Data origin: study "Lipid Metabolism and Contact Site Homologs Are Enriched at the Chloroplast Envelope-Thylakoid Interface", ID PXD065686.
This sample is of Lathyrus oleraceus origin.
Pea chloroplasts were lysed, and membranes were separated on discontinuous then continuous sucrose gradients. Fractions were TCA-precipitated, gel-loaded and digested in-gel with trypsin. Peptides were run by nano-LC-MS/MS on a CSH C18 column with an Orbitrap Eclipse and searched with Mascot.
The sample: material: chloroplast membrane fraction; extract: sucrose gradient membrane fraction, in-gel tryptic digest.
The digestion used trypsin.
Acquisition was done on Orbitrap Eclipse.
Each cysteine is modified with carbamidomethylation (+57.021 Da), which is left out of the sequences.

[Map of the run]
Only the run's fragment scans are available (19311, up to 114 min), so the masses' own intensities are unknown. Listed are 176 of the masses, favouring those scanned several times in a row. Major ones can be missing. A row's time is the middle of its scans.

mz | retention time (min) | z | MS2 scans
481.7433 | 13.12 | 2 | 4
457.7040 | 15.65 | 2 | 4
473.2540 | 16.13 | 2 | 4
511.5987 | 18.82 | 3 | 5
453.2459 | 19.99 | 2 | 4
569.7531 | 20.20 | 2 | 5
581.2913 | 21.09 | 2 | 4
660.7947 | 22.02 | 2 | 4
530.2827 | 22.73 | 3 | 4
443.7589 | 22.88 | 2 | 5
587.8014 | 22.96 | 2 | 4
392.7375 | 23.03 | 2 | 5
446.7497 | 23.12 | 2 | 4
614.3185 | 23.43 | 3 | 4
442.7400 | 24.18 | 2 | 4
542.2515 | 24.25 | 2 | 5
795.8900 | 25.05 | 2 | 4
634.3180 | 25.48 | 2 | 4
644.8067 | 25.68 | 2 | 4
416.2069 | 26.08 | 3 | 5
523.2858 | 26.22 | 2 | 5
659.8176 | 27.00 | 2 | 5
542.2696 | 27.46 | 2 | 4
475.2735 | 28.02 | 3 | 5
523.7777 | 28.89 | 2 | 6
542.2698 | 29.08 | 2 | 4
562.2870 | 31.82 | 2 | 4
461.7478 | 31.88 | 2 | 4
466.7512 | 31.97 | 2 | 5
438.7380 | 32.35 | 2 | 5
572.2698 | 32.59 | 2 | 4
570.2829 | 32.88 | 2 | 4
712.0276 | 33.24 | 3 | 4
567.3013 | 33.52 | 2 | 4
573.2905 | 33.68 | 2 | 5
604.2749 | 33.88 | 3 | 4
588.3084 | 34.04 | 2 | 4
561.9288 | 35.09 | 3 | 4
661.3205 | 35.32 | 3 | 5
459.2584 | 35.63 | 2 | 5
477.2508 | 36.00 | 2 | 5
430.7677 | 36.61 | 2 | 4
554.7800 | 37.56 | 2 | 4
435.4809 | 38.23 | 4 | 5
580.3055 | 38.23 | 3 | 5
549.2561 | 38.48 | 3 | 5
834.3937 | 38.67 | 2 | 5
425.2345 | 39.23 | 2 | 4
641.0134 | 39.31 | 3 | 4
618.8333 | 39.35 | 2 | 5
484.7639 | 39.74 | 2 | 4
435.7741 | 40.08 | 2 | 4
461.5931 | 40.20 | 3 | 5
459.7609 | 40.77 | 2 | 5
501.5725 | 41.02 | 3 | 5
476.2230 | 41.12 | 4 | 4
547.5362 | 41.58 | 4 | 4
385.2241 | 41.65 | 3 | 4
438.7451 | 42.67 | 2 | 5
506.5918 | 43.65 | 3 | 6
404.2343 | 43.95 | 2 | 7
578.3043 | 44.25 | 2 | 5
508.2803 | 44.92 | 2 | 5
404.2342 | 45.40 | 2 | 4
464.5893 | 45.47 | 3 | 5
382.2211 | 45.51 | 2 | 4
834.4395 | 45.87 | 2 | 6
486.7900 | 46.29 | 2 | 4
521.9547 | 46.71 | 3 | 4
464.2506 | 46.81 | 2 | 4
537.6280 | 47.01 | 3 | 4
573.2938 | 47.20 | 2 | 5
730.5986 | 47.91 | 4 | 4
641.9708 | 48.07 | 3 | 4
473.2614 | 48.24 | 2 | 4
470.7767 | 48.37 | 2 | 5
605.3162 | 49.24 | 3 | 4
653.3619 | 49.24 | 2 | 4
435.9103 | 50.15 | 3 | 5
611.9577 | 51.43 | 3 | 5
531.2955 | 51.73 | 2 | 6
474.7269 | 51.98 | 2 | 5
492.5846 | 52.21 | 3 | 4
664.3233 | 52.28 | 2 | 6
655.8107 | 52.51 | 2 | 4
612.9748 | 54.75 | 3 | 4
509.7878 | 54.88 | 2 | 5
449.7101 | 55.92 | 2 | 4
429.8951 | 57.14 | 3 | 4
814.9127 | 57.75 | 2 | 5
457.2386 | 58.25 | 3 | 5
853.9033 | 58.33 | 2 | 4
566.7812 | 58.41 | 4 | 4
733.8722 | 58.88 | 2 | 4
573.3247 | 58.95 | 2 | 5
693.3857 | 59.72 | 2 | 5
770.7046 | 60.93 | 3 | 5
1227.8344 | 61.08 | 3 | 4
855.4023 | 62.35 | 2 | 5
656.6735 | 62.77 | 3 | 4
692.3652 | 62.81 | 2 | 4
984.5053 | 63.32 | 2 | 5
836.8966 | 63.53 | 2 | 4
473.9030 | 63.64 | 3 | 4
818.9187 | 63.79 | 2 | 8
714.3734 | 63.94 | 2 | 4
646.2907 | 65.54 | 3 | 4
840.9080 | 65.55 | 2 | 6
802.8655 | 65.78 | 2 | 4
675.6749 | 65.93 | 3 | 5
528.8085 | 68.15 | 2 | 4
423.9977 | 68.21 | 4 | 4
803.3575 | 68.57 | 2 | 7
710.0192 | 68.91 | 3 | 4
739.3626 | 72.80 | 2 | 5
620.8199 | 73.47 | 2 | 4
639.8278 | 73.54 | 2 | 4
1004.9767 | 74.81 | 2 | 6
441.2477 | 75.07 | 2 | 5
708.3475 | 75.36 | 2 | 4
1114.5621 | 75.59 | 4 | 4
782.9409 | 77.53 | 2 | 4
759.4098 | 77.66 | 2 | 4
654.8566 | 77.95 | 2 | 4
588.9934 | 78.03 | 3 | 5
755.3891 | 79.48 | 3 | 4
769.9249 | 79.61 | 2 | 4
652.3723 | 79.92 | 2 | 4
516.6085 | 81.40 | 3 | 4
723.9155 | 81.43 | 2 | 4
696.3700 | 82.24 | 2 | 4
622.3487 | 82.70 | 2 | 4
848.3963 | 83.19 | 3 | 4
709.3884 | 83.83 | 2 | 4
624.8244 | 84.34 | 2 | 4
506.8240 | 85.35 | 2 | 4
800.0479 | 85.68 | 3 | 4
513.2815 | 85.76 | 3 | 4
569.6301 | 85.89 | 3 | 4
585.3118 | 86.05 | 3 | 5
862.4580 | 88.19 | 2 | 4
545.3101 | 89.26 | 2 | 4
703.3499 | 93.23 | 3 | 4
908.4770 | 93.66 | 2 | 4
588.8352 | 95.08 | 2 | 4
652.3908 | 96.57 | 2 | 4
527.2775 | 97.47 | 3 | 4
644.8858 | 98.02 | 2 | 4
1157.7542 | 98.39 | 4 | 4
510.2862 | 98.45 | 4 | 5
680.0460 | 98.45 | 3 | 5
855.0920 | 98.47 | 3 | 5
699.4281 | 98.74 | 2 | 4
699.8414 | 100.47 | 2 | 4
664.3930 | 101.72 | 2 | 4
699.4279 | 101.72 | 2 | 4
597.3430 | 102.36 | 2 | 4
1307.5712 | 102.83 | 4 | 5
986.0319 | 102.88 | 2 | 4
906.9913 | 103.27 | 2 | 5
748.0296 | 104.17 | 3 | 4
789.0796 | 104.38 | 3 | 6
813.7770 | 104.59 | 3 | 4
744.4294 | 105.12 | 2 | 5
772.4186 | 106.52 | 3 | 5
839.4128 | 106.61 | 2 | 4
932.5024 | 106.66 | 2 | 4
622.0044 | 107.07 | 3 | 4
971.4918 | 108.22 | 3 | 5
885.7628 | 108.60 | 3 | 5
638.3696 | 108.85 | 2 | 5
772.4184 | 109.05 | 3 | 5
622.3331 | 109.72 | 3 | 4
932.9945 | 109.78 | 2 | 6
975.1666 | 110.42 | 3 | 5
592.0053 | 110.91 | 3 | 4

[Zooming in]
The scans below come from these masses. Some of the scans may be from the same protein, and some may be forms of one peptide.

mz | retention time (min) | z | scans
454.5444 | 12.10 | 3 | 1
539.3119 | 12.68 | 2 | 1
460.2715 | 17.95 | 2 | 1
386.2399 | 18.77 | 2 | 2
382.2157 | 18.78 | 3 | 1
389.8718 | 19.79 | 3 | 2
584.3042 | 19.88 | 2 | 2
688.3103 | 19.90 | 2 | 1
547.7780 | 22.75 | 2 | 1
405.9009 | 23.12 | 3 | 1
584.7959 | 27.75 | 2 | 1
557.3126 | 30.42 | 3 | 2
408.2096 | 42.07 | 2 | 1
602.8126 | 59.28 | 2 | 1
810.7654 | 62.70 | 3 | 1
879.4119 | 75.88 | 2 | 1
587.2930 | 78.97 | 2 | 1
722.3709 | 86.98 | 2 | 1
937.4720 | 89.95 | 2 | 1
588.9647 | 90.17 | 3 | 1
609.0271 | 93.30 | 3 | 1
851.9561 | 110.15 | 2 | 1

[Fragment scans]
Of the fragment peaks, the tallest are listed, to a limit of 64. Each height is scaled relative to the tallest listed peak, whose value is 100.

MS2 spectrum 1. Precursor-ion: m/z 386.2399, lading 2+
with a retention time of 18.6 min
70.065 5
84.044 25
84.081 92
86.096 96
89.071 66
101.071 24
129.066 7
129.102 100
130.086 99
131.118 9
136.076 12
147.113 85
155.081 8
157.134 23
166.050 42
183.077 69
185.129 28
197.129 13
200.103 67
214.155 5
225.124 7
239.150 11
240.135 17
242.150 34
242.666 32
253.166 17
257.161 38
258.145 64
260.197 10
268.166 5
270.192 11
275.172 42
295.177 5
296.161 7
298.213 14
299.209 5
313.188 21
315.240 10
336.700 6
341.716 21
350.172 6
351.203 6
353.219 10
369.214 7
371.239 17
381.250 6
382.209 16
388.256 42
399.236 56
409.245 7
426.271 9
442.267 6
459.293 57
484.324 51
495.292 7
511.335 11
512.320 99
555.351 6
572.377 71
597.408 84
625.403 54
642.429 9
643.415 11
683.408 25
Putative peptide: AQLALQK (confidence 99%)
Peak labels:
84.044  imm(Q-NH3)
84.081  imm(K-NH3)
86.096  imm(L/I)
101.071  imm(Q)
129.102  y(1)-H2O
130.086  y(1)-NH3
147.113  y(1)
183.077  b(2)-NH3
200.103  b(2)
257.161  y(2)-H2O
258.145  y(2)-NH3
275.172  y(2)
295.177  b(3)-H2O
296.161  b(3)-NH3
298.213  int(LAL)
313.188  b(3)
388.256  y(3)
426.271  int(QLAL)
442.267  y(4)-NH3
459.293  y(4)
555.351  y(5)-NH3
572.377  y(5)
683.408  y(6)-NH3

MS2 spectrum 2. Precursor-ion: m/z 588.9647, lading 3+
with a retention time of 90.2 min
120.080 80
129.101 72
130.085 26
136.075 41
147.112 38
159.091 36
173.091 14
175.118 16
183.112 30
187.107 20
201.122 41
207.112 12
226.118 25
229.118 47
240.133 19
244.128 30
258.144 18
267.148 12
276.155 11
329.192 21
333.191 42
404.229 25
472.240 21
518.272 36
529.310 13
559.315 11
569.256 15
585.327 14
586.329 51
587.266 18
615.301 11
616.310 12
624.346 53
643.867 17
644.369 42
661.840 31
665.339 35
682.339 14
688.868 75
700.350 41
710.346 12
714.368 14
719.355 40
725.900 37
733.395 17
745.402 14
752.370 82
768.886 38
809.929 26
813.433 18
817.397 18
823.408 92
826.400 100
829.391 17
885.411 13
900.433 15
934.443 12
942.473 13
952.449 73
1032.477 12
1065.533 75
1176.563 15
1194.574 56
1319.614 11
Putative peptide: IDVDKELEASFNAWK (confidence 99%)
Peak labels:
120.080  imm(F)
129.101  y(1)-H2O
130.085  y(1)-NH3
147.112  y(1)
159.091  imm(W)
201.122  a(2)
229.118  b(2)
240.133  int(KE-H2O)
244.128  int(DK)
258.144  int(KE)
333.191  y(2)
404.229  y(3)
472.240  int(VDKE)
518.272  y(4)
615.301  b(11)-H2O++
661.840  y(11)++
665.339  y(5)
682.339  b(6)-H2O
700.350  b(6)
710.346  y(12)-H2O++
719.355  y(12)++
752.370  y(6)
768.886  y(13)++
813.433  b(7)
817.397  y(14)-H2O++
823.408  y(7)
826.400  y(14)++
934.443  y(8)-H2O
942.473  b(8)
952.449  y(8)
1065.533  y(9)
1176.563  y(10)-H2O
1194.574  y(10)

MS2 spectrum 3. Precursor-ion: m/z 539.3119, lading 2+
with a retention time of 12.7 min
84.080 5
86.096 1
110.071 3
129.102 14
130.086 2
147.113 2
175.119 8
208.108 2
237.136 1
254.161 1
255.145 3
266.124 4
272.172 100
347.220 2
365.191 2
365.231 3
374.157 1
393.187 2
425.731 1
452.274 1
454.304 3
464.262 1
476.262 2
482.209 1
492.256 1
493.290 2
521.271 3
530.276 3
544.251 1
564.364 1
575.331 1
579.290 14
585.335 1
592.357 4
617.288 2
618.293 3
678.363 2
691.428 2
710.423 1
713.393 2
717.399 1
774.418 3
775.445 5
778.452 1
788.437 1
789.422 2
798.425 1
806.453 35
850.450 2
Putative peptide: KVHQVVDPR (confidence 99%)
Peak labels:
84.080  imm(K-NH3)
110.071  imm(H)
175.119  y(1)
237.136  int(VH)
254.161  y(2)-H2O
255.145  y(2)-NH3
266.124  int(HQ)
272.172  y(2)
347.220  b(3)-H2O
365.191  int(VHQ)
365.231  b(3)
425.731  y(7)++
464.262  int(VHQV)
476.262  b(4)-NH3
493.290  b(4)
564.364  a(5)
575.331  b(5)-NH3
585.335  y(5)
592.357  b(5)
691.428  b(6)
713.393  y(6)
788.437  b(7)-H2O
789.422  b(7)-NH3
806.453  b(7)
850.450  y(7)

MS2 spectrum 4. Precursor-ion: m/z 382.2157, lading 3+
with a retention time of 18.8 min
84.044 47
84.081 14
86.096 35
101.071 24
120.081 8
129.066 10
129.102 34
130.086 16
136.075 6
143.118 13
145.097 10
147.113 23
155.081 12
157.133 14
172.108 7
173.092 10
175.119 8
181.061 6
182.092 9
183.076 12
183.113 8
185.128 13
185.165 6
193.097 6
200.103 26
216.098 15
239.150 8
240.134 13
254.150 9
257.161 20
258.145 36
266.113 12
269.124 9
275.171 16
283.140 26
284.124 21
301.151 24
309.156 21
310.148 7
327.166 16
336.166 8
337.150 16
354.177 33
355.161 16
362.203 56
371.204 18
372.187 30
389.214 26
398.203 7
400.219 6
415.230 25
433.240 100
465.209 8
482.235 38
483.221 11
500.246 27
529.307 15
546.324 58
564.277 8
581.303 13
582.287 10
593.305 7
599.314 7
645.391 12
Putative peptide: QATAQVLASQK (confidence 99%)
Peak labels:
84.044  imm(Q-NH3)
84.081  imm(K-NH3)
86.096  imm(L/I)
101.071  a(1)
129.102  y(1)-H2O
130.086  y(1)-NH3
147.113  y(1)
157.133  int(LA-CO)
172.108  a(2)
173.092  y(3)-NH3++
182.092  b(2)-H2O
183.076  b(2)-NH3
185.128  int(LA)
200.103  b(2)
216.098  int(SQ)
257.161  y(2)-H2O
258.145  y(2)-NH3
275.171  y(2)
283.140  b(3)-H2O
284.124  b(3)-NH3
301.151  b(3)
354.177  b(4)-H2O
355.161  b(4)-NH3
362.203  y(3)
372.187  b(4)
400.219  int(TAQV)
415.230  y(4)-H2O
433.240  y(4)
482.235  b(5)-H2O
483.221  b(5)-NH3
500.246  b(5)
546.324  y(5)
581.303  b(6)-H2O
582.287  b(6)-NH3
599.314  b(6)
645.391  y(6)

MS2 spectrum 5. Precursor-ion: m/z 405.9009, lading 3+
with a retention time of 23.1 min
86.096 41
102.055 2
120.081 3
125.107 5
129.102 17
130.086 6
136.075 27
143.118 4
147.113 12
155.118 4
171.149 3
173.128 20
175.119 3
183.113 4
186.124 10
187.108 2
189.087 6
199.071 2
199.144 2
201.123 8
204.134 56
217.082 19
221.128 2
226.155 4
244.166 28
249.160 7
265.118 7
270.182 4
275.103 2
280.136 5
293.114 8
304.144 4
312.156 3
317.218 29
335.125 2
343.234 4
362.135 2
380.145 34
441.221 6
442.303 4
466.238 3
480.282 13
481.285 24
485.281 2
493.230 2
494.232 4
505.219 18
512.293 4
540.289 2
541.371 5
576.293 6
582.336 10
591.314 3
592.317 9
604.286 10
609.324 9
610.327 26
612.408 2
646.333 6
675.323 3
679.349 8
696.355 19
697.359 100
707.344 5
Putative peptide: RM(ox)SNVAVVVPK (confidence 90%)
Peak labels:
129.102  y(1)-H2O
130.086  y(1)-NH3
147.113  y(1)
226.155  y(2)-H2O
244.166  y(2)
304.144  b(2)
343.234  y(3)
441.221  b(4)-CH4SO
442.303  y(4)
505.219  b(4)
540.289  b(5)-CH4SO
541.371  y(5)
576.293  a(5)
604.286  b(5)
612.408  y(6)
675.323  b(6)

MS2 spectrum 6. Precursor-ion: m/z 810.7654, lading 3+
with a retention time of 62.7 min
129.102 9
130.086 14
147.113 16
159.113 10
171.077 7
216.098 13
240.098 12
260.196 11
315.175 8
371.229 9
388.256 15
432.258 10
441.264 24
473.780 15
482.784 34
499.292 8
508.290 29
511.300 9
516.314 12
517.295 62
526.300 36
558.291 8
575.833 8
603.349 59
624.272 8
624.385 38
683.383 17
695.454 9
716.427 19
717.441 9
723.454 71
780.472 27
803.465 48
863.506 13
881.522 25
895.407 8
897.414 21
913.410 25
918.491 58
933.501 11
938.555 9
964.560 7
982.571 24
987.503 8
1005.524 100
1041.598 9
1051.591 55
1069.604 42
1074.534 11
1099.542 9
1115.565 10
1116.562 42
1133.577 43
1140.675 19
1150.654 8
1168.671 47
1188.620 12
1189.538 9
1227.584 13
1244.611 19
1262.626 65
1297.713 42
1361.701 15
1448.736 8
Putative peptide: TGRPVLVGTTSVEQSDSLSQQLK (confidence 99%)
Peak labels:
129.102  y(1)-H2O
130.086  y(1)-NH3
147.113  y(1)
216.098  int(QS)
260.196  y(2)
315.175  b(3)
371.229  y(3)-NH3
388.256  y(3)
432.258  b(9)-H2O++
441.264  b(9)++
482.784  b(10)-H2O++
499.292  y(4)-NH3
511.300  b(5)
516.314  y(4)
526.300  b(11)-H2O++
558.291  y(10)-H2O++
575.833  b(12)-H2O++
603.349  y(5)
624.385  b(6)
695.454  a(7)
716.427  y(6)
723.454  b(7)
780.472  b(8)
803.465  y(7)
863.506  b(9)-H2O
881.522  b(9)
918.491  y(8)
964.560  b(10)-H2O
982.571  b(10)
987.503  y(9)-H2O
1005.524  y(9)
1051.591  b(11)-H2O
1069.604  b(11)
1115.565  y(10)-H2O
1116.562  y(10)-NH3
1133.577  y(10)
1140.675  a(12)
1150.654  b(12)-H2O
1168.671  b(12)
1244.611  y(11)-H2O
1262.626  y(11)
1297.713  b(13)
1361.701  y(12)
1448.736  y(13)

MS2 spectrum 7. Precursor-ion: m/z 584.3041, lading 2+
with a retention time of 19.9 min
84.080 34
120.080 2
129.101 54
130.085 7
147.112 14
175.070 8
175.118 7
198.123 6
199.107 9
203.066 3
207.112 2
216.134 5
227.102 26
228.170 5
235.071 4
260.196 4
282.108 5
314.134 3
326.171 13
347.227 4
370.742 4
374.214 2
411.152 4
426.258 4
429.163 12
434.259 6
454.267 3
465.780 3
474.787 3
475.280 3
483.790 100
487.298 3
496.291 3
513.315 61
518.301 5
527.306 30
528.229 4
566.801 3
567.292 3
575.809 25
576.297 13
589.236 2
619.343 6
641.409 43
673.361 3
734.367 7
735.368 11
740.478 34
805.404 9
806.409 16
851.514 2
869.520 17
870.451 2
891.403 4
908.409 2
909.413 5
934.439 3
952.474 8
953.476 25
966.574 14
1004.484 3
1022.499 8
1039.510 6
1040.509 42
Putative peptide: KSFADNASSLK (confidence 90%)
Peak labels:
84.080  imm(K-NH3)
120.080  imm(F)
129.101  y(1)-H2O
130.085  y(1)-NH3
147.112  y(1)
198.123  b(2)-H2O
199.107  b(2)-NH3
216.134  b(2)
260.196  y(2)
347.227  y(3)
434.259  y(4)
619.343  y(6)
734.367  y(7)
805.404  y(8)
908.409  b(9)
952.474  y(9)
1039.510  y(10)

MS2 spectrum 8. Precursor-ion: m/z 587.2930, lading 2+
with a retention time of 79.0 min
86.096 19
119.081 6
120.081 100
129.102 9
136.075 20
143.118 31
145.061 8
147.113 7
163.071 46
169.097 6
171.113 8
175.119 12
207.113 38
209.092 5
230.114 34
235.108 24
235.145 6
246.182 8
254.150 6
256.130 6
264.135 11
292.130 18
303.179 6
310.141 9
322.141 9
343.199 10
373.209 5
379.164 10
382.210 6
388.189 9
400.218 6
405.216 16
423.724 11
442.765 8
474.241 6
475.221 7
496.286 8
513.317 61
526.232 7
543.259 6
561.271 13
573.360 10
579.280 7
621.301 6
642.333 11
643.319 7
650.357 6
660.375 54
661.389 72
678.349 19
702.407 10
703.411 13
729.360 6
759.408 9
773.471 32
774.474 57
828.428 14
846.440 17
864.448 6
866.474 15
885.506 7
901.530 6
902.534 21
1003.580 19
Putative peptide: QYISSVVSFSG (confidence 99%)
Peak labels:
86.096  imm(L/I)
120.081  imm(F)
136.075  imm(Y)
145.061  y(2)-H2O
163.071  y(2)
264.135  a(2)
292.130  b(2)
310.141  y(3)
322.141  int(SFS)
373.209  int(SSVV)
379.164  y(4)-H2O
388.189  b(3)-NH3
405.216  b(3)
474.241  b(4)-H2O
475.221  b(4)-NH3
561.271  b(5)-H2O
579.280  b(5)
650.357  a(6)
678.349  b(6)
759.408  b(7)-H2O
846.440  b(8)-H2O
864.448  b(8)
Probably co-isolated: GITQLFPIQR/2 at m/z 586.84, with b(2) 171.113, y(1) 175.119, y(2) 303.179, b(4) 400.218, y(4) 513.317, b(6) 660.375, y(6) 773.471, y(7) 901.530

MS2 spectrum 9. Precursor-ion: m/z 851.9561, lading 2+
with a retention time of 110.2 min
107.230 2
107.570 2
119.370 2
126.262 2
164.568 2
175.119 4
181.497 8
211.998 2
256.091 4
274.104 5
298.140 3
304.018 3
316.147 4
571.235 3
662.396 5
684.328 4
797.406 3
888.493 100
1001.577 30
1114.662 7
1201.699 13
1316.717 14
Putative peptide: GESLDSLLPEAFAVVR (confidence 99%)
Peak labels:
175.119  y(1)
256.091  b(3)-H2O
274.104  b(3)
298.140  int(PEA)
571.235  b(6)-H2O
662.396  y(6)
797.406  b(8)-H2O
888.493  y(8)
1001.577  y(9)
1114.662  y(10)
1201.699  y(11)
1316.717  y(12)

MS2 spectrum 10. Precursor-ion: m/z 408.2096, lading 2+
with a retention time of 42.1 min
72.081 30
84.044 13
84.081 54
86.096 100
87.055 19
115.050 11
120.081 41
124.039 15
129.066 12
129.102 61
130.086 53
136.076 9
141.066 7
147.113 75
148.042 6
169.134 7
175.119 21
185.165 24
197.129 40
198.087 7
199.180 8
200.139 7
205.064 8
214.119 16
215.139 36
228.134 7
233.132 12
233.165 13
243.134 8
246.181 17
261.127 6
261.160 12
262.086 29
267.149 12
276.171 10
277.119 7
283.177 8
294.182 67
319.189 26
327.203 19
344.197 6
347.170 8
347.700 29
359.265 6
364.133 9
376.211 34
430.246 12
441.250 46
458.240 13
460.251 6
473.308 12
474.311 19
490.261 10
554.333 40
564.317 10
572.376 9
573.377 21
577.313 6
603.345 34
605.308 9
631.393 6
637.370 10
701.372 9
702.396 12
Putative peptide: GGM(ox)IFFK (confidence 99%)
Peak labels:
84.081  imm(K-NH3)
86.096  imm(L/I)
87.055  a(2)
115.050  b(2)
120.081  imm(F)
129.102  y(1)-H2O
130.086  y(1)-NH3
147.113  y(1)
198.087  b(3)-CH4SO
262.086  b(3)
276.171  y(2)-H2O
294.182  y(2)
376.211  parent-CH4SO++
441.250  y(3)
458.240  b(5)-CH4SO
554.333  y(4)
605.308  b(6)-CH4SO
637.370  y(5)-CH4SO
701.372  y(5)

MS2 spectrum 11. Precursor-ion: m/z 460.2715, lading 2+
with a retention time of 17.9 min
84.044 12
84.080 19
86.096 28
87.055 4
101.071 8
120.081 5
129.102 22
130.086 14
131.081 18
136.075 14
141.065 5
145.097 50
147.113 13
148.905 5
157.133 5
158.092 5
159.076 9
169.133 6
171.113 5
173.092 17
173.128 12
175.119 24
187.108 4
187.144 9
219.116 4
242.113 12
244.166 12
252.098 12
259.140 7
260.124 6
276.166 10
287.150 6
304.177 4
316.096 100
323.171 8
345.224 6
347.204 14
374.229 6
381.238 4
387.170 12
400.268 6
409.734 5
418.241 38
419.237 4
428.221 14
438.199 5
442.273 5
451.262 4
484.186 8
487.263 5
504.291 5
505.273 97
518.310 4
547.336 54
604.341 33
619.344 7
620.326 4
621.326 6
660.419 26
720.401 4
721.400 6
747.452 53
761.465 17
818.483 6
Putative peptide: TASIFRPK (confidence 95%)
Peak labels:
84.080  imm(K-NH3)
86.096  imm(L/I)
120.081  imm(F)
129.102  y(1)-H2O
130.086  y(1)-NH3
145.097  a(2)
147.113  y(1)
173.092  b(2)
242.113  b(3)-H2O
244.166  y(2)
260.124  b(3)
374.229  y(6)++
400.268  y(3)
451.262  parent-H2O++
504.291  int(SIFR)
547.336  y(4)
660.419  y(5)
747.452  y(6)
818.483  y(7)

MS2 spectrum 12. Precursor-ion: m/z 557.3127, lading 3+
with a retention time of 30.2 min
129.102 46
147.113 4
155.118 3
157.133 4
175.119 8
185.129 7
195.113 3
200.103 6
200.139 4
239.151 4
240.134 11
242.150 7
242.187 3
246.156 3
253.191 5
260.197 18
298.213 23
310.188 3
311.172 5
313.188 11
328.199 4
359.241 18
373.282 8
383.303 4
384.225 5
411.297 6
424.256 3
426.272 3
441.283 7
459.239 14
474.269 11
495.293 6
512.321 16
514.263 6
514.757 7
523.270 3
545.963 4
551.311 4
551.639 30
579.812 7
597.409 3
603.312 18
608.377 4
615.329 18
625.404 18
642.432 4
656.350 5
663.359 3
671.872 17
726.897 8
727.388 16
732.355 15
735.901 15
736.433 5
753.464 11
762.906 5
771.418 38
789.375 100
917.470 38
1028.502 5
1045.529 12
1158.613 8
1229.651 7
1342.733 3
Putative peptide: KAQLALQKGEEDLAR (confidence 99%)
Peak labels:
157.133  int(LA-CO)
175.119  y(1)
185.129  int(LA)
200.103  int(AQ)
200.139  b(2)
242.150  int(QL)
246.156  y(2)
298.213  int(LAL)
310.188  b(3)-H2O
311.172  b(3)-NH3
313.188  int(AQL)
328.199  b(3)
359.241  y(3)
384.225  int(AQLA)
424.256  b(4)-NH3
426.272  int(QLAL)
441.283  b(4)
459.239  y(8)++
474.269  y(4)
495.293  b(5)-NH3
512.321  b(5)
514.263  y(9)-H2O++
514.757  y(9)-NH3++
523.270  y(9)++
551.311  parent-H2O+++
551.639  parent-NH3+++
579.812  y(10)++
597.409  a(6)
603.312  y(5)
608.377  b(6)-NH3
615.329  y(11)++
625.404  b(6)
656.350  b(12)++
663.359  y(12)-NH3++
671.872  y(12)++
726.897  y(13)-H2O++
727.388  y(13)-NH3++
732.355  y(6)
735.901  y(13)++
736.433  b(7)-NH3
753.464  b(7)
762.906  y(14)-NH3++
771.418  y(14)++
789.375  y(7)
917.470  y(8)
1028.502  y(9)-NH3
1045.529  y(9)
1158.613  y(10)
1229.651  y(11)
1342.733  y(12)

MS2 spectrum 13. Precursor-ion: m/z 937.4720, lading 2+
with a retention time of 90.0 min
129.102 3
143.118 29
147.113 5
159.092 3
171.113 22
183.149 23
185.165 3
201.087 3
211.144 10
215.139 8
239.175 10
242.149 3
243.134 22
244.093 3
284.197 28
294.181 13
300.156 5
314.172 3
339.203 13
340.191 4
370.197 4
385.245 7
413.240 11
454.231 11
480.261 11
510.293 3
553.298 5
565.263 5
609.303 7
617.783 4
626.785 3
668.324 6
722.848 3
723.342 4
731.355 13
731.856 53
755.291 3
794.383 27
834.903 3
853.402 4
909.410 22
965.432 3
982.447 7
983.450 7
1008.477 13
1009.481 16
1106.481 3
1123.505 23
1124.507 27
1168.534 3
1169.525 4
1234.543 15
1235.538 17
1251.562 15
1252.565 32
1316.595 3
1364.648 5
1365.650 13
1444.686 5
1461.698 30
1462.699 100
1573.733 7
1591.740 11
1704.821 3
Putative peptide: AVIEPIQDVDGQEWFK (confidence 99%)
Peak labels:
129.102  y(1)-H2O
143.118  a(2)
147.113  y(1)
159.092  imm(W)
171.113  b(2)
183.149  int(PI-CO)
211.144  int(PI)
215.139  int(IE-CO)
242.149  int(IQ)
243.134  int(IE)
244.093  int(QD)
284.197  b(3)
294.181  y(2)
339.203  int(PIQ)
385.245  a(4)
413.240  b(4)
454.231  int(PIQD)
480.261  y(3)
510.293  b(5)
553.298  int(PIQDV)
609.303  y(4)
668.324  int(PIQDVD)
731.355  y(12)++
794.383  y(6)
909.410  y(7)
1008.477  y(8)
1009.481  y(8) isotope
1106.481  y(9)-NH3
1123.505  y(9)
1124.507  y(9) isotope
1234.543  y(10)-NH3
1235.538  y(10)-NH3 isotope
1251.562  y(10)
1364.648  y(11)
1444.686  y(12)-NH3
1461.698  y(12)

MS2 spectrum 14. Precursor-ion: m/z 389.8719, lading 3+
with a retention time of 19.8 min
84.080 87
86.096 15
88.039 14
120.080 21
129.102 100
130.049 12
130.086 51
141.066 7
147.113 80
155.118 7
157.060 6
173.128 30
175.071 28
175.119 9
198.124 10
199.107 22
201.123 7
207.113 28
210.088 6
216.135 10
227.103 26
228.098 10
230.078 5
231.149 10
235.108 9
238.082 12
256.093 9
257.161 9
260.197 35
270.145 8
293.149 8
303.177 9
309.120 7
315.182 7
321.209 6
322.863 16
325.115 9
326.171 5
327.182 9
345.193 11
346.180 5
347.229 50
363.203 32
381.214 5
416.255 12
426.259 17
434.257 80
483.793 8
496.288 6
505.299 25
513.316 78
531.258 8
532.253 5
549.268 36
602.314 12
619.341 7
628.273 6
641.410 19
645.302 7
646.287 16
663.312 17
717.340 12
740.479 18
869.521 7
The same neutral mass as scan 7, in a different charge state and at about the same time. Shared peaks include that scan's b(2), y(1), y(2), y(3), y(4) and y(6).
Putative peptide: KSFADNASSLK (confidence 99%)
Peak labels:
84.080  imm(K-NH3)
86.096  imm(L/I)
88.039  imm(D)
120.080  imm(F)
129.102  y(1)-H2O
130.086  y(1)-NH3
147.113  y(1)
157.060  int(SS-H2O)
173.128  int(SL-CO)
175.071  int(SS)
198.124  b(2)-H2O
199.107  b(2)-NH3
201.123  int(SL)
207.113  int(SF-CO)
216.135  b(2)
230.078  int(DN)
235.108  int(SF)
260.197  y(2)
345.193  b(3)-H2O
346.180  b(3)-NH3
347.229  y(3)
363.203  b(3)
416.255  y(4)-H2O
434.257  y(4)
505.299  y(5)
531.258  b(5)-H2O
549.268  b(5)
602.314  y(6)-NH3
619.341  y(6)
645.302  b(6)-H2O
646.287  b(6)-NH3
663.312  b(6)
717.340  y(7)-NH3

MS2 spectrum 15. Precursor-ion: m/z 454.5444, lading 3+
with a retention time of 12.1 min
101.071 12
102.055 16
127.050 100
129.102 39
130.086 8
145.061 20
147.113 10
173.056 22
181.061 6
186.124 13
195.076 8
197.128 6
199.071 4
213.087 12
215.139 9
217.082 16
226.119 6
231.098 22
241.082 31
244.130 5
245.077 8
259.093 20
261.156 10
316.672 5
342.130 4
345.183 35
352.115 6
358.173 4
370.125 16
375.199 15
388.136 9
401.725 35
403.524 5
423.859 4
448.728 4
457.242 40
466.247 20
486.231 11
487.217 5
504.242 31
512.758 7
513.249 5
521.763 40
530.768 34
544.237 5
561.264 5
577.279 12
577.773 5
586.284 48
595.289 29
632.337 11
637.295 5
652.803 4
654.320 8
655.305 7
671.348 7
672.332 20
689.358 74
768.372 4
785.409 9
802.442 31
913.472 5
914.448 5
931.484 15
Putative peptide: GDEEELGKENNK (confidence 99%)
Peak labels:
102.055  imm(E)
129.102  y(1)-H2O
130.086  y(1)-NH3
145.061  a(2)
147.113  y(1)
173.056  b(2)
186.124  int(GK)
217.082  int(DE-CO)
231.098  int(EE-CO)
241.082  int(EE-H2O)
244.130  y(2)-NH3
245.077  int(DE)
259.093  int(EE)
261.156  y(2)
316.672  y(5)++
345.183  y(6)++
358.173  y(3)-NH3
370.125  int(EEE-H2O)
375.199  y(3)
388.136  int(EEE)
401.725  y(7)++
457.242  y(8)-H2O++
466.247  y(8)++
486.231  y(4)-H2O
487.217  y(4)-NH3
504.242  y(4)
521.763  y(9)-H2O++
530.768  y(9)++
586.284  y(10)-H2O++
595.289  y(10)++
632.337  y(5)
652.803  y(11)++
671.348  y(6)-H2O
672.332  y(6)-NH3
689.358  y(6)
785.409  y(7)-NH3
802.442  y(7)
913.472  y(8)-H2O
931.484  y(8)

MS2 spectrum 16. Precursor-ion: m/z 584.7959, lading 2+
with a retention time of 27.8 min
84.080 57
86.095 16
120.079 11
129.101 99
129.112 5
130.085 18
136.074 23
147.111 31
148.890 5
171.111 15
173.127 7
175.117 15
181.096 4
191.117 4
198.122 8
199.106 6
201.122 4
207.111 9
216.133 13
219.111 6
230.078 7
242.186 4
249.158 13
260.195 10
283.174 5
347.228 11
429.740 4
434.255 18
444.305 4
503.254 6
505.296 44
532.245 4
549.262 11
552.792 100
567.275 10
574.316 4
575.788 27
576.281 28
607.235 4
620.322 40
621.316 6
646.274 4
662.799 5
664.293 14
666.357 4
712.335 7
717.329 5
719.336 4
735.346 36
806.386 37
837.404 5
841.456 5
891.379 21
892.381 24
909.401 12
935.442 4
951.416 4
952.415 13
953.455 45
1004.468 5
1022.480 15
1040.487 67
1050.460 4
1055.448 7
Against scan 14, the neutral mass is about 0.98 Da heavier. Shared peaks include scan 14's b(2), b(5), y(1), y(2), y(3), y(4) and y(5). Moved by the same mass: scan 14's b(6) to 664.293, y(6) to 620.322.
Putative peptide: KSFADN(deam)ASSLK (confidence 99%)
Peak labels:
84.080  imm(K-NH3)
86.095  imm(L/I)
120.079  imm(F)
129.101  y(1)-H2O
130.085  y(1)-NH3
147.111  y(1)
173.127  int(SL-CO)
191.117  int(FA-CO)
198.122  b(2)-H2O
199.106  b(2)-NH3
201.122  int(SL)
216.133  b(2)
219.111  int(FA)
242.186  y(2)-H2O
260.195  y(2)
347.228  y(3)
434.255  y(4)
505.296  y(5)
532.245  b(5)-NH3
549.262  b(5)
575.788  parent-H2O++
576.281  parent-NH3++
620.322  y(6)
646.274  b(6)-H2O
664.293  b(6)
717.329  b(7)-H2O
735.346  y(7)
806.386  y(8)
891.379  b(9)-H2O
892.381  b(9)-NH3
909.401  b(9)
935.442  y(9)-H2O
953.455  y(9)
1004.468  b(10)-H2O
1022.480  b(10)
1040.487  y(10)

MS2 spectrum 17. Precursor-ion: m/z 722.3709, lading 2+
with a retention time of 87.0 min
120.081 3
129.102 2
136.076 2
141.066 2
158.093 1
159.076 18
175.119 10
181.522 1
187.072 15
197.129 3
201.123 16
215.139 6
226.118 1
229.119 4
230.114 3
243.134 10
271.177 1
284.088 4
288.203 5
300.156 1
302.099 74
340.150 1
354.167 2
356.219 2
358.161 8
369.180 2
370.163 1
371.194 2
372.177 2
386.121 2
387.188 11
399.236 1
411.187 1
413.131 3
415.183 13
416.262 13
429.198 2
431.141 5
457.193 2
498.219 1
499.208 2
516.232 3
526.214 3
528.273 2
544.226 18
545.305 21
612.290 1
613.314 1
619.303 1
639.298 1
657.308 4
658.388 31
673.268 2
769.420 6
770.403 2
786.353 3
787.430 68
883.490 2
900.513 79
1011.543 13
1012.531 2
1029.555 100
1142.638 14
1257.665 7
Putative peptide: DADIEIELEQLR (confidence 99%)
Peak labels:
158.093  y(1)-NH3
159.076  a(2)
175.119  y(1)
187.072  b(2)
201.123  int(DI-CO)
215.139  int(IE-CO)
229.119  int(DI)
243.134  int(IE)
271.177  y(2)-NH3
284.088  b(3)-H2O
288.203  y(2)
300.156  int(ADI)
302.099  b(3)
340.150  int(DIE-H2O)
354.167  int(EIE-H2O)
356.219  int(IEI)
358.161  int(DIE)
371.194  int(LEQ)
372.177  int(EIE)
387.188  a(4)
399.236  y(3)-NH3
415.183  b(4)
416.262  y(3)
429.198  int(ADIE)
516.232  a(5)
526.214  b(5)-H2O
528.273  y(4)-NH3
544.226  b(5)
545.305  y(4)
639.298  b(6)-H2O
657.308  b(6)
658.388  y(5)
769.420  y(6)-H2O
770.403  y(6)-NH3
786.353  b(7)
787.430  y(6)
883.490  y(7)-NH3
900.513  y(7)
1011.543  y(8)-H2O
1012.531  y(8)-NH3
1029.555  y(8)
1142.638  y(9)
1257.665  y(10)

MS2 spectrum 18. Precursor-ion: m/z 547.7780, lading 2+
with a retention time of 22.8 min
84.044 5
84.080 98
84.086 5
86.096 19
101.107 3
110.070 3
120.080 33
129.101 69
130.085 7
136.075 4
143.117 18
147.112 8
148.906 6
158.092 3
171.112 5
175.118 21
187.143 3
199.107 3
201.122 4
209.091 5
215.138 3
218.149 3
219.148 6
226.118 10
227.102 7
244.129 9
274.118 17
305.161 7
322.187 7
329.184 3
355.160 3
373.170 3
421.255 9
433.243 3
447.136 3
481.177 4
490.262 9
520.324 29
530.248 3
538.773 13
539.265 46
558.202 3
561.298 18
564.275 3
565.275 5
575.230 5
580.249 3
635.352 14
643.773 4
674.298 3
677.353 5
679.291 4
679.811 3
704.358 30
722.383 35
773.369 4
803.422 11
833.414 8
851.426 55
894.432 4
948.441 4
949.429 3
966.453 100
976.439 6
Putative peptide: KDESDVVFR (confidence 99%)
Peak labels:
84.044  imm(E-H2O)
84.080  imm(K-NH3)
101.107  a(1)
120.080  imm(F)
158.092  y(1)-NH3
175.118  y(1)
226.118  b(2)-H2O
227.102  b(2)-NH3
244.129  b(2)
305.161  y(2)-NH3
322.187  y(2)
355.160  b(3)-H2O
373.170  b(3)
421.255  y(3)
447.136  int(DESD)
520.324  y(4)
538.773  parent-H2O++
539.265  parent-NH3++
558.202  b(5)-NH3
575.230  b(5)
635.352  y(5)
674.298  b(6)
722.383  y(6)
773.369  b(7)
833.414  y(7)-H2O
851.426  y(7)
948.441  y(8)-H2O
949.429  y(8)-NH3
966.453  y(8)

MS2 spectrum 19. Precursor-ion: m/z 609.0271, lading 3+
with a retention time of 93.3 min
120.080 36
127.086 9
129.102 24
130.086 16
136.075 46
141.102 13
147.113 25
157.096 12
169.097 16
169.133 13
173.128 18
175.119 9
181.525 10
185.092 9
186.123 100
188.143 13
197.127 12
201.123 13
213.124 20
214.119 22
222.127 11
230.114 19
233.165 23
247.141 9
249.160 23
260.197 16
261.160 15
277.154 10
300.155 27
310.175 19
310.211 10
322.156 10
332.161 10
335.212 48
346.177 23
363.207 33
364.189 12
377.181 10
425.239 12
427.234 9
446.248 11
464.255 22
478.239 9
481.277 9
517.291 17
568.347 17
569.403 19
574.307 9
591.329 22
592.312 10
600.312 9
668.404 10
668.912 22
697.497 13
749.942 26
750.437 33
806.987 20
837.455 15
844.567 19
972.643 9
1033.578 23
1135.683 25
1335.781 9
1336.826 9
Putative peptide: NVIYSIYQFKPVLLK (confidence 99%)
Peak labels:
120.080  imm(F)
129.102  y(1)-H2O
130.086  y(1)-NH3
136.075  imm(Y)
147.113  y(1)
186.123  a(2)
214.119  b(2)
260.197  y(2)
310.175  b(3)-NH3
310.211  int(PVL)
346.177  int(IYS-H2O)
364.189  int(IYS)
568.347  y(9)++
569.403  y(5)
668.404  y(11)++
697.497  y(6)
749.942  y(12)++
750.437  y(12)++ isotope
844.567  y(7)
1135.683  y(9)

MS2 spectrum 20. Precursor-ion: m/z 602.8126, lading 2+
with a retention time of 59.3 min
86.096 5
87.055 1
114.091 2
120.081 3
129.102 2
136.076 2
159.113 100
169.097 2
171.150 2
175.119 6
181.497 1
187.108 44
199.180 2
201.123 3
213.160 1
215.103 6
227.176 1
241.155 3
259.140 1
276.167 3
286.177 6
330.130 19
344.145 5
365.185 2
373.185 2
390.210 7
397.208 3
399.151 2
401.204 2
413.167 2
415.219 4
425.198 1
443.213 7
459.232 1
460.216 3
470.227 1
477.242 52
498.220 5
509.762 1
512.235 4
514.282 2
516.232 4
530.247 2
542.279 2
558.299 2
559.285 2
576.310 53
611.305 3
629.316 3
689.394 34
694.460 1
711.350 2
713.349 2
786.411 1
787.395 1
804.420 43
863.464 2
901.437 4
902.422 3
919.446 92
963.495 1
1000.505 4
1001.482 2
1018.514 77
Putative peptide: SVVDN(deam)LVSNTR (confidence 99%)
Peak labels:
86.096  imm(L/I)
87.055  imm(N)
159.113  a(2)
169.097  b(2)-H2O
175.119  y(1)
187.108  b(2)
213.160  int(LV)
215.103  int(VD)
259.140  y(2)-NH3
276.167  y(2)
286.177  b(3)
330.130  int(VDN(deam))
344.145  int(DN(deam)L)
373.185  y(3)-NH3
390.210  y(3)
401.204  b(4)
415.219  int(N(deam)LVS)
443.213  int(VDN(deam)L)
459.232  y(4)-H2O
460.216  y(4)-NH3
477.242  y(4)
498.220  b(5)-H2O
509.762  y(9)++
516.232  b(5)
558.299  y(5)-H2O
576.310  y(5)
611.305  b(6)-H2O
629.316  b(6)
689.394  y(6)
711.350  b(7)-NH3
786.411  y(7)-H2O
787.395  y(7)-NH3
804.420  y(7)
901.437  y(8)-H2O
902.422  y(8)-NH3
919.446  y(8)
1000.505  y(9)-H2O
1001.482  y(9)-NH3
1018.514  y(9)

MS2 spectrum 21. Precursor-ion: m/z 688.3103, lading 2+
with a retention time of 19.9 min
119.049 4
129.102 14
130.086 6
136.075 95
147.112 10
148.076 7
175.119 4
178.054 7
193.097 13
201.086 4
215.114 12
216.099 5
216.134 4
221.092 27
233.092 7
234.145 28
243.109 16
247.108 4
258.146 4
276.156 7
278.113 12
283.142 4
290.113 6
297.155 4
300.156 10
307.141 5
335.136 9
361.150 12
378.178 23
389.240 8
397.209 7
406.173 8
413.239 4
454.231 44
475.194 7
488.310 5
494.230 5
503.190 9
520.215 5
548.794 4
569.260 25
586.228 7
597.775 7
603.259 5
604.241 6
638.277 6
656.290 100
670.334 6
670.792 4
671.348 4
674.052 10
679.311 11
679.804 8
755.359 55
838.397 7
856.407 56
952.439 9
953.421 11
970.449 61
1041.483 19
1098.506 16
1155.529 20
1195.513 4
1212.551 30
Putative peptide: YGGGANTVSDGYSK (confidence 99%)
Peak labels:
129.102  y(1)-H2O
130.086  y(1)-NH3
136.075  imm(Y)
147.112  y(1)
193.097  a(2)
216.099  int(NT)
216.134  y(2)-H2O
221.092  b(2)
234.145  y(2)
243.109  int(GAN)
278.113  b(3)
307.141  a(4)
335.136  b(4)
378.178  a(5)
397.209  y(3)
406.173  b(5)
454.231  y(4)
503.190  b(6)-NH3
520.215  b(6)
569.260  y(5)
597.775  y(13)-H2O++
603.259  b(7)-H2O
604.241  b(7)-NH3
638.277  y(6)-H2O
656.290  y(6)
679.311  parent-H2O++
679.804  parent-NH3++
755.359  y(7)
838.397  y(8)-H2O
856.407  y(8)
952.439  y(9)-H2O
953.421  y(9)-NH3
970.449  y(9)
1041.483  y(10)
1098.506  y(11)
1155.529  y(12)
1212.551  y(13)

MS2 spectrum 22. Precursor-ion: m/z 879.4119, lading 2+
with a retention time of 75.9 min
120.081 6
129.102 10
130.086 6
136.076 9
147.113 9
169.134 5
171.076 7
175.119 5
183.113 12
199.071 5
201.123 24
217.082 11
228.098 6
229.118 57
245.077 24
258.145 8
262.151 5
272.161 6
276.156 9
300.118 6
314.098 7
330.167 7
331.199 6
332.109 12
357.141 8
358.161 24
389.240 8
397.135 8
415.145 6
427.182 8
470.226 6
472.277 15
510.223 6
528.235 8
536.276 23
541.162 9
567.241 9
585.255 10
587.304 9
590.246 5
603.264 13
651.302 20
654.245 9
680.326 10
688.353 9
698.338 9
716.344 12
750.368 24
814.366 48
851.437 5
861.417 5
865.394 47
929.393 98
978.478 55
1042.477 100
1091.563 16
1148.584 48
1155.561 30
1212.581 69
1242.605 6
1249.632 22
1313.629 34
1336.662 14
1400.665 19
Putative peptide: LDESTGLIDYDM(ox)LEK (confidence 99%)
Peak labels:
129.102  y(1)-H2O
130.086  y(1)-NH3
136.076  imm(Y)
147.113  y(1)
199.071  int(ES-H2O)
201.123  a(2)
217.082  int(ES)
229.118  b(2)
245.077  int(DE)
258.145  y(2)-H2O
272.161  int(TGL)
276.156  y(2)
314.098  int(DES-H2O)
330.167  a(3)
332.109  int(DES)
358.161  b(3)
389.240  y(3)
427.182  b(4)-H2O
472.277  y(4)-CH4SO
528.235  b(5)-H2O
536.276  y(4)
541.162  int(DYDM(ox))
585.255  b(6)-H2O
587.304  y(5)-CH4SO
603.264  b(6)
651.302  y(5)
688.353  a(7)
698.338  b(7)-H2O
716.344  b(7)
750.368  y(6)-CH4SO
814.366  y(6)
865.394  y(7)-CH4SO
929.393  y(7)
978.478  y(8)-CH4SO
1042.477  y(8)
1091.563  y(9)-CH4SO
1148.584  y(10)-CH4SO
1155.561  y(9)
1212.581  y(10)
1249.632  y(11)-CH4SO
1313.629  y(11)
1336.662  y(12)-CH4SO
1400.665  y(12)

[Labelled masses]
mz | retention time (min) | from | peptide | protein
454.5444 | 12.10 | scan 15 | GDEEELGKENNK | PSBO
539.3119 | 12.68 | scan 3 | KVHQVVDPR | Thioredoxin-like protein HCF164, chloroplastic (A0A9D4YHQ4)
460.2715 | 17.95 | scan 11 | TASIFRPK | Serine hydroxymethyltransferase (A0A9D5H0J0)
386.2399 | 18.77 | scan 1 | AQLALQK | VIPP1
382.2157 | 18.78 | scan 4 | QATAQVLASQK | VIPP1
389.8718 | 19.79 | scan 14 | KSFADNASSLK | VIPP1
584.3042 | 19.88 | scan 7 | KSFADNASSLK | VIPP1
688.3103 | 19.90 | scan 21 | YGGGANTVSDGYSK | PIP2-2
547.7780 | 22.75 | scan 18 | KDESDVVFR | SecA
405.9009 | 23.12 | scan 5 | RM(ox)SNVAVVVPK | Uncharacterized protein (A0A9D5AUG2)
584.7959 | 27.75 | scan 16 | KSFADN(deam)ASSLK | VIPP1
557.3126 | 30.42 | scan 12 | KAQLALQKGEEDLAR | VIPP1
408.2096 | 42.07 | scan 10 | GGM(ox)IFFK | Serine hydroxymethyltransferase (A0A9D5H0J0)
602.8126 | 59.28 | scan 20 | SVVDN(deam)LVSNTR | VIPP1
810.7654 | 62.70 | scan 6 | TGRPVLVGTTSVEQSDSLSQQLK | SecA
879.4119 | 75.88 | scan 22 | LDESTGLIDYDM(ox)LEK | Serine hydroxymethyltransferase (A0A9D5H0J0)
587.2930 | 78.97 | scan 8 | QYISSVVSFSG | Uncharacterized protein (A0A9D5AUG2)
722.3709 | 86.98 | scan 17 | DADIEIELEQLR | VIPP1
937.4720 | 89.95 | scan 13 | AVIEPIQDVDGQEWFK | Uncharacterized protein (A0A9D5AUG2)
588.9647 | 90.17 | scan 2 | IDVDKELEASFNAWK | Uncharacterized protein (A0A9D5AUG2)
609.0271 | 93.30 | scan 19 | NVIYSIYQFKPVLLK | SecA
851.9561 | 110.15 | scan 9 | GESLDSLLPEAFAVVR | SecA

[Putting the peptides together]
- Scans 1, 4, 7, 12, 14, 16, 17 and 20: 6 peptides of Membrane-associated protein VIPP1, chloroplastic (VIPP1, Q03943). These scans cover residues 105-115, 134-148, 155-165, 173-183 and 306-317 of its 323 residues.
- Scans 2, 5, 8 and 13: 4 peptides of Uncharacterized protein (KIW84_043268, A0A9D5AUG2). These scans cover residues 137-151, 237-252, 399-409 and 541-551 of its 551 residues.
- Scans 6, 9, 18 and 19: 4 peptides of Protein translocase subunit SecA, chloroplastic (SecA, Q41062). These scans cover residues 119-134, 464-472, 491-513 and 959-973 of its 1011 residues.
- Scans 10, 11 and 22: 3 peptides of Serine hydroxymethyltransferase (KIW84_015154, A0A9D5H0J0). These scans cover residues 220-242 and 310-316 of its 518 residues.